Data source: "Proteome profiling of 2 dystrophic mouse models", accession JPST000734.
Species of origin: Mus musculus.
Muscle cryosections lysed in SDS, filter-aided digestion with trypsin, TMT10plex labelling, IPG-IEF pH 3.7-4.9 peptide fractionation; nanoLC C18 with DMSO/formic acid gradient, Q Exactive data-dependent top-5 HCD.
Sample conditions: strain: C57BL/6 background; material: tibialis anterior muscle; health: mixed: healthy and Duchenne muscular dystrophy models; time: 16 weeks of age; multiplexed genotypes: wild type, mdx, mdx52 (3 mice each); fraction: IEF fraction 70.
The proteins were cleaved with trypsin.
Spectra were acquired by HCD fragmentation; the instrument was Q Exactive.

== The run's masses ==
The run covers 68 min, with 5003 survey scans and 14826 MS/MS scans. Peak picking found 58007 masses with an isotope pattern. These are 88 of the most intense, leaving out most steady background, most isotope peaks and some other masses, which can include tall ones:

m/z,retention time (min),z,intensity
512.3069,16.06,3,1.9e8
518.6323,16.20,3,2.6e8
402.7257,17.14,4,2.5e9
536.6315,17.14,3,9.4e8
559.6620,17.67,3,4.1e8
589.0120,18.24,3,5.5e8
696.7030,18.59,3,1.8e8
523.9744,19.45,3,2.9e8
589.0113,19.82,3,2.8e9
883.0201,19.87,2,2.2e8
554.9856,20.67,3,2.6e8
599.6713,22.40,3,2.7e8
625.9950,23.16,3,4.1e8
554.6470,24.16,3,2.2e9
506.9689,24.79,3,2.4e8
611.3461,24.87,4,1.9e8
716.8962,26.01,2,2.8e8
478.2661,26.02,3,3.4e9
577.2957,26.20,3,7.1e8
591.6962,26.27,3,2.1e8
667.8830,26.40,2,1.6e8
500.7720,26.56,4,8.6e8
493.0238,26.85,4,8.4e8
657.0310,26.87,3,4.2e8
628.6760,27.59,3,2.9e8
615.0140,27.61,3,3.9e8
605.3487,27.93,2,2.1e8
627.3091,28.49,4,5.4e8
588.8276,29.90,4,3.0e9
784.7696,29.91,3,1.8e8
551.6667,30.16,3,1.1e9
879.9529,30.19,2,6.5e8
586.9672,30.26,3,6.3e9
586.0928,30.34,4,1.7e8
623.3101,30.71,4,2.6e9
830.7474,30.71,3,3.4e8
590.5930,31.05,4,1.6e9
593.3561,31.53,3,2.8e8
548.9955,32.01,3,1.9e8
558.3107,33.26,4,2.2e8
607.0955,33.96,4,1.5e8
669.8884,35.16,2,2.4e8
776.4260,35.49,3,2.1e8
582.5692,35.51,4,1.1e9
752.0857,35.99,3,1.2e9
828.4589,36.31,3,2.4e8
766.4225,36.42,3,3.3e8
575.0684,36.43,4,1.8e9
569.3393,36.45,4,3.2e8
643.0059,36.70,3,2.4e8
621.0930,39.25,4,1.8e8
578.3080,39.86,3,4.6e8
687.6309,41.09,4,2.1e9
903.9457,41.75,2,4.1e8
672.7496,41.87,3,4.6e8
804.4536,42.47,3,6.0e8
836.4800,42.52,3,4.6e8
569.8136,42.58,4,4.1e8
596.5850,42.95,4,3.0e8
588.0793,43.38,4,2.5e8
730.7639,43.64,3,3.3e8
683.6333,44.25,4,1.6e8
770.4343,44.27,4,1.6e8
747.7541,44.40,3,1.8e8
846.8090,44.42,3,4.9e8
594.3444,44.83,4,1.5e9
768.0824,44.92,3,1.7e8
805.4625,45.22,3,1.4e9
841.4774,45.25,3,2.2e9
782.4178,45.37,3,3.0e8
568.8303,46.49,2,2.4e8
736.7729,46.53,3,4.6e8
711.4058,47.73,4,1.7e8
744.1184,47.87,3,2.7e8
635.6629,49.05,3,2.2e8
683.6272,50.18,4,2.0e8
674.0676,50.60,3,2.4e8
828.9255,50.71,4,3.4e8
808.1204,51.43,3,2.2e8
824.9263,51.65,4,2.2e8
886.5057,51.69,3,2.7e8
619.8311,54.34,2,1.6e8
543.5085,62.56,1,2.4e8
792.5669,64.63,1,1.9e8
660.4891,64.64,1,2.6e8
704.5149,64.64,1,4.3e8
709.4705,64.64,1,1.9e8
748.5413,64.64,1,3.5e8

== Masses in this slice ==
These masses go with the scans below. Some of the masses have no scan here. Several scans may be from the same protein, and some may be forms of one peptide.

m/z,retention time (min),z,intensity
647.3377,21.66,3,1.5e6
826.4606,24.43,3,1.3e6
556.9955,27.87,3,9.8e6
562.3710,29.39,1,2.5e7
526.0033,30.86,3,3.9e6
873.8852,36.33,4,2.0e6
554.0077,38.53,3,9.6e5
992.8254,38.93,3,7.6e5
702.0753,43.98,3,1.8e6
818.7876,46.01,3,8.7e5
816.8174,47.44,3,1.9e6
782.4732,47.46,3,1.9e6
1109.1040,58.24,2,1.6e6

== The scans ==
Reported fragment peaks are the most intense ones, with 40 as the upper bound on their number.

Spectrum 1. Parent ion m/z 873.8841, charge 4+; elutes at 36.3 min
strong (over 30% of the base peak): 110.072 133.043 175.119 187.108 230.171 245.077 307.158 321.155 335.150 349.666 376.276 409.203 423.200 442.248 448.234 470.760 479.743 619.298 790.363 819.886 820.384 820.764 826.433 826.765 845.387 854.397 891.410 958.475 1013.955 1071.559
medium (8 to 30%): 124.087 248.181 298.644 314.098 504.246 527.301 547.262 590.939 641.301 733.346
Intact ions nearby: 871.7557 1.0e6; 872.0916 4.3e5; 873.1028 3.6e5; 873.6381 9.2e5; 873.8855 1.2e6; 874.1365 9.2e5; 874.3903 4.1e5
Candidate: [+229.1629]-C[+57.0215]NHGFILSHNNDC[+57.0215]IDVDEC[+57.0215]ATGNGNLC[+57.0215]R as its M+1 isotope
Match probability: 0.95
Peak identities: 110.072: immonium H; 133.043: immonium C(cam); 175.119: y1; 230.171: intact tag; 245.077: internal DE; 321.155: b3++; 335.150: y2; 349.666: b4++; 423.200: b5++; 448.234: y3; 479.743: b6++; 504.246: b2; 619.298: y5; 641.301: b3; 733.346: y6; 790.363: y7; 819.886: b12++; 820.384: b12++ M+1; 845.387: b5; 891.410: y8; 958.475: b6; 1013.955: b15++; 1071.559: b7

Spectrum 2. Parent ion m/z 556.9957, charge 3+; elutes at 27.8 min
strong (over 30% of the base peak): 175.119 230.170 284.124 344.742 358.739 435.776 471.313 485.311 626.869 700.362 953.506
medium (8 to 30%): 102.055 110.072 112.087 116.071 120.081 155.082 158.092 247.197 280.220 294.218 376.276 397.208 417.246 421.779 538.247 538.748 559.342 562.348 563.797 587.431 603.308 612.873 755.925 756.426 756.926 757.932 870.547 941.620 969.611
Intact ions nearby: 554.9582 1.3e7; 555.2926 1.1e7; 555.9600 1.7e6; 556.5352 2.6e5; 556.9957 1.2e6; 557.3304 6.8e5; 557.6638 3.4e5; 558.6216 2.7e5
Candidate: [+229.1629]-K[+229.1629]EPGVPGELER
Match probability: 0.99
Peak identities: 102.055: immonium E; 112.087: immonium R-NH3; 155.082: internal PG; 158.092: y1-NH3; 175.119: y1; 230.170: intact tag; 284.124: internal EPG; 294.218: b1++; 358.739: b2++; 397.208: internal PGEL; 417.246: y3; 435.776: b4++; 485.311: b5++; 562.348: b7++; 587.431: b1; 603.308: y5; 626.869: b8++; 700.362: y6; 870.547: b4; 941.620: a5; 953.506: y9; 969.611: b5

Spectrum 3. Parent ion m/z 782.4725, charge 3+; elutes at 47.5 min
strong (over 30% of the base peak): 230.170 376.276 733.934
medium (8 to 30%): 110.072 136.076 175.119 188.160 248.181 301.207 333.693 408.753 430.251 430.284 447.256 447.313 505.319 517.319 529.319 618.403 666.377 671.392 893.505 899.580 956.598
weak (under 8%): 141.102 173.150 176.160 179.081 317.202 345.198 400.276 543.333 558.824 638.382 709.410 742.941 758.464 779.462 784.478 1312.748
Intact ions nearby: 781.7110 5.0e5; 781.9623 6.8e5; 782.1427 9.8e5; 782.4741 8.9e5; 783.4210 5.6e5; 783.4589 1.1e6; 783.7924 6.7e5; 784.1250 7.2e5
Candidate: [+229.1629]-AELQISANEEAILK[+229.1629]K[+229.1629] as its M+1 isotope
Match probability: 0.50
Other contenders: [+229.1629]-AELQISAN[+0.9840]EEAILK[+229.1629]K[+229.1629] (confidence 0.25)
Deamidation and a 13C precursor both add about 1 Da.
Peak identities, taking the likeliest candidate: 230.170: intact tag; 301.207: b1; 376.276: y1; 430.251: b2; 543.333: b3; 671.392: b4; 784.478: b5

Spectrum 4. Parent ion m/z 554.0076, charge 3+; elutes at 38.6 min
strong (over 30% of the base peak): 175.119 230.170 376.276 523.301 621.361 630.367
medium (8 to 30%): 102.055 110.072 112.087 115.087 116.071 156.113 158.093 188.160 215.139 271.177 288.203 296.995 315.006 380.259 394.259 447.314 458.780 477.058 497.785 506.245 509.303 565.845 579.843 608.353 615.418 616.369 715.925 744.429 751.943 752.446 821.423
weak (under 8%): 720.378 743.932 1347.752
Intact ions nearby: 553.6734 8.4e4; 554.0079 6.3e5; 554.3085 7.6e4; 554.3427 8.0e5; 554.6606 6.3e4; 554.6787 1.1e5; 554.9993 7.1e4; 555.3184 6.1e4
Candidate: [+229.1629]-AK[+229.1629]EEELTLLR
Match probability: 0.99
Peak identities: 102.055: immonium E; 112.087: immonium R-NH3; 158.093: y1-NH3; 175.119: y1; 215.139: internal LT; 230.170: intact tag; 271.177: y2-NH3; 288.203: y2; 394.259: b3++; 458.780: b4++; 523.301: b5++; 579.843: b6++; 615.418: y5; 621.361: b7-H2O++; 630.367: b7++

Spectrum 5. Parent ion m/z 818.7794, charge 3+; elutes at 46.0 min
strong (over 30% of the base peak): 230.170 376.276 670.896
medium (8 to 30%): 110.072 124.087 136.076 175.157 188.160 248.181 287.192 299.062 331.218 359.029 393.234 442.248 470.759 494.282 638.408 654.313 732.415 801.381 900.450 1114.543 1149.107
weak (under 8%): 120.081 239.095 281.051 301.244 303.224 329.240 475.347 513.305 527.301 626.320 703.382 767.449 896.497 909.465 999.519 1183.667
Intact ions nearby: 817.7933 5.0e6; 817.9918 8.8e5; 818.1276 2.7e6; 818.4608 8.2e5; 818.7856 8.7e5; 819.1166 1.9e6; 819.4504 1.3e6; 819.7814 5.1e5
Candidate: [+229.1629]-TYC[+57.0215]FVVDSK[+229.1629]EEYVK[+229.1629]
Match probability: 0.99
Peak identities: 120.081: immonium F; 136.076: immonium Y; 230.170: intact tag; 303.224: a1; 331.218: b1; 376.276: y1; 475.347: y2; 494.282: b2; 626.320: a3; 638.408: y3; 654.313: b3; 670.896: y7++; 703.382: internal SK[+229.1629]EE; 767.449: y4; 801.381: b4; 896.497: y5; 900.450: b5; 999.519: b6; 1114.543: b7

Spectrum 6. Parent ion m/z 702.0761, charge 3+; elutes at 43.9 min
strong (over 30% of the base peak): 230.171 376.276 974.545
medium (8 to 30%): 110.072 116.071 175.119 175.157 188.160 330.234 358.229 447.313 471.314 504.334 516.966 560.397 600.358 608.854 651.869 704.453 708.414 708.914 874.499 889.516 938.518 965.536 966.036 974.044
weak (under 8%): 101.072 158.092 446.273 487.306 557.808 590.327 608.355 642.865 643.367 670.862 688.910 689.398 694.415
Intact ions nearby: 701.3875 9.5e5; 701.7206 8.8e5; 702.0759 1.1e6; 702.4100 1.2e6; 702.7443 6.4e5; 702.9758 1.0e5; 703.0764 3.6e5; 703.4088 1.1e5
Candidate: [+229.1629]-QLEEK[+229.1629]ESIVSQLSR
Match probability: 0.99
Peak identities: 101.072: immonium Q; 158.092: y1-NH3; 175.119: y1; 230.171: intact tag; 330.234: a1; 358.229: b1; 471.314: b2; 590.327: y5; 600.358: b3; 608.355: b6++; 608.854: b6++ M+1; 642.865: b7-H2O++; 643.367: b7-H2O++ M+1; 651.869: b7++; 689.398: y6; 708.414: b8++; 708.914: b8++ M+1; 889.516: y8

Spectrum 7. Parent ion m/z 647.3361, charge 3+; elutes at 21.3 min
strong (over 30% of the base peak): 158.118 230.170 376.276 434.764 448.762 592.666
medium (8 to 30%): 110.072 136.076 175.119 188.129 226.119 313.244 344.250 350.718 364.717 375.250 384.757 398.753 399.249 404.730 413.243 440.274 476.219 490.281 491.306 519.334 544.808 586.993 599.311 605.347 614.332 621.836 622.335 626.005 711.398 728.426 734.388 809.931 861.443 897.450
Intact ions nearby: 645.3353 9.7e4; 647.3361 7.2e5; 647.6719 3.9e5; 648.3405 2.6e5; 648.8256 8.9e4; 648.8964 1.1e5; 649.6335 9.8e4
Candidate: [+229.1629]-RK[+100.0160]NPAM[+15.9949]YENDK[+229.1629]
Match probability: 0.90
Peak identities: 136.076: immonium Y; 230.170: intact tag; 364.717: b3++; 376.276: y1; 404.730: b4-NH3++; 413.243: b4++; 448.762: b5++; 491.306: y2; 605.347: y3; 626.005: prec-CH4SO+++; 711.398: b3-NH3; 728.426: b3; 734.388: y4; 897.450: y5

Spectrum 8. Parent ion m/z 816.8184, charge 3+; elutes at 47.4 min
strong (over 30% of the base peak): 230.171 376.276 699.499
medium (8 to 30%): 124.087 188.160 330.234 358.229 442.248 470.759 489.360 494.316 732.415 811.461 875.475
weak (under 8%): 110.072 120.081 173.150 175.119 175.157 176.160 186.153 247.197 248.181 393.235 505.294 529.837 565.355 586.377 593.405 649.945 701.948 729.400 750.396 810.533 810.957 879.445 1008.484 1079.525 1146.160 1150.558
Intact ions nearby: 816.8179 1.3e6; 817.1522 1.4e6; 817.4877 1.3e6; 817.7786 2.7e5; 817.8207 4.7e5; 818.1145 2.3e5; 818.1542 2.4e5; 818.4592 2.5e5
Candidate: [+229.1629]-QFSSAEEAALK[+229.1629]EPIIK[+229.1629]
Match probability: 0.99
Peak identities: 120.081: immonium F; 230.171: intact tag; 330.234: a1; 358.229: b1; 376.276: y1; 489.360: y2; 505.294: b2; 593.405: y6++; 649.945: y7++; 699.499: y4; 750.396: b5; 810.533: y5-H2O; 810.957: b11++; 811.461: b11++ M+1; 875.475: b12++; 879.445: b6; 1008.484: b7; 1079.525: b8; 1150.558: b9

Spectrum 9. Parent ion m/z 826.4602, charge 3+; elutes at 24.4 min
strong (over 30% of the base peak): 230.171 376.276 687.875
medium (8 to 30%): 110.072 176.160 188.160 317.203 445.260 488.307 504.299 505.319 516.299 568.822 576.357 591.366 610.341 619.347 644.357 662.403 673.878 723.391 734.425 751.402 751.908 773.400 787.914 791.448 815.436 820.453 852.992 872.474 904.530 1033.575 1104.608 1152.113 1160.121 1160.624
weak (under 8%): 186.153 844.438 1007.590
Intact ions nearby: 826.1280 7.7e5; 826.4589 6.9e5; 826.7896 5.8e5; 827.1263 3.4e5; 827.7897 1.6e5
Candidate: [+229.1629]-SQAQEAGNK[+229.1629]EQLGTAEK[+229.1629] as its M+1 isotope
Match probability: 0.99
Peak identities: 230.171: intact tag; 317.203: b1; 376.276: y1; 445.260: b2; 488.307: a3; 505.319: y2; 516.299: b3; 576.357: y3; 644.357: b4; 734.425: y5; 751.402: b10++; 751.908: b10++ M+1; 773.400: b5; 815.436: b11++; 820.453: prec-NH3+++; 844.438: b6; 1104.608: y8

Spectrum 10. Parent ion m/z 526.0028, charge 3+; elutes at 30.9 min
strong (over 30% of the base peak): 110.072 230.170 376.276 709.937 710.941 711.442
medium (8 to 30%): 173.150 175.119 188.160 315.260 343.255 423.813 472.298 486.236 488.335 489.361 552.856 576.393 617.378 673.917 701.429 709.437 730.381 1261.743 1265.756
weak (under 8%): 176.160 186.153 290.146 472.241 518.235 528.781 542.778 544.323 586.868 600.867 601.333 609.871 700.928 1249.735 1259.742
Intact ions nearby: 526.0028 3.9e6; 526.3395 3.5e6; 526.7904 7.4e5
Candidate: [+229.1629]-IEEEK[+229.1629]LK[+229.1629]
Match probability: 0.98
Peak identities: 230.170: intact tag; 315.260: a1; 343.255: b1; 376.276: y1; 423.813: y3++; 472.298: b2; 488.335: y4++; 489.361: y2; 544.323: b5++; 552.856: y5++; 600.867: b6++; 617.378: y6++; 730.381: b4

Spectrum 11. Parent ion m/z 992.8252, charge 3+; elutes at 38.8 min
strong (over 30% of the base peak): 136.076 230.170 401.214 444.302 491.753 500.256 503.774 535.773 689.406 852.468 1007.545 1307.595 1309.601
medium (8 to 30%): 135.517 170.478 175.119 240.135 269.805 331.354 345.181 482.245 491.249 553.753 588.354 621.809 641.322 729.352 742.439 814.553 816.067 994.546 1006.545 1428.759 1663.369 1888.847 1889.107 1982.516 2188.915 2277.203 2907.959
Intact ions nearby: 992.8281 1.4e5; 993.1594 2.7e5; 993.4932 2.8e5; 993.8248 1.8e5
Candidate: [+229.1629]-TIGSTYM[+15.9949]AATGLSAVPSQEHAQEPER
Match probability: 0.90
Peak identities: 136.076: immonium Y; 175.119: y1; 230.170: intact tag; 401.214: y3; 444.302: b2; 553.753: y9-NH3++; 588.354: b4; 689.406: b5; 729.352: y6; 852.468: b6; 1006.545: b8-CH4SO; 1007.545: b8-CH4SO M+1; 1307.595: y11

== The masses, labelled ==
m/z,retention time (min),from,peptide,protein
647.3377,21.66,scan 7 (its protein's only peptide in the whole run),[+229.1629]-RK[+100.0160]NPAM[+15.9949]YENDK[+229.1629],Uqcrq (rests on one peptide)
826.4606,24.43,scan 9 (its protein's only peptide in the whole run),[+229.1629]-SQAQEAGNK[+229.1629]EQLGTAEK[+229.1629] as its M+1 isotope,Myo18b (rests on one peptide)
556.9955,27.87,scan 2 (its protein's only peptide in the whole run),[+229.1629]-K[+229.1629]EPGVPGELER,Myh14 (or a close relative) (rests on one peptide)
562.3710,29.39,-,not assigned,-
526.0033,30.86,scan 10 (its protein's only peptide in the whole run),[+229.1629]-IEEEK[+229.1629]LK[+229.1629],Palmd (rests on one peptide)
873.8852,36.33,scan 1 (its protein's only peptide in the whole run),[+229.1629]-C[+57.0215]NHGFILSHNNDC[+57.0215]IDVDEC[+57.0215]ATGNGNLC[+57.0215]R as its M+1 isotope,Fbn1 (rests on one peptide)
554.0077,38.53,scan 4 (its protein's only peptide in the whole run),[+229.1629]-AK[+229.1629]EEELTLLR,Myo18b (rests on one peptide)
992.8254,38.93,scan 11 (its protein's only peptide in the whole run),[+229.1629]-TIGSTYM[+15.9949]AATGLSAVPSQEHAQEPER,Adcy2 (rests on one peptide)
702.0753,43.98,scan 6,[+229.1629]-QLEEK[+229.1629]ESIVSQLSR,Myh3
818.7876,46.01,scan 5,[+229.1629]-TYC[+57.0215]FVVDSK[+229.1629]EEYVK[+229.1629],Myh3
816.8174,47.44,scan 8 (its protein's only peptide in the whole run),[+229.1629]-QFSSAEEAALK[+229.1629]EPIIK[+229.1629],Mccc2 (rests on one peptide)
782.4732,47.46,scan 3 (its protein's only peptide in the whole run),[+229.1629]-AELQISANEEAILK[+229.1629]K[+229.1629] as its M+1 isotope (only a guess),"Palmd, if the peptide is right (rests on one peptide)"
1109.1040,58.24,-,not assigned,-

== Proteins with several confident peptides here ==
- Scans 4 and 9: 2 peptides of Myosin XVIIIb (Myo18b, E9PV66). These scans cover residues 258-274 and 1446-1455 of its 2605 residues.
- Scans 5 and 6: 2 peptides of Myosin-3 (Myh3, P13541). These scans cover residues 36-49 and 1291-1304 of its 1940 residues.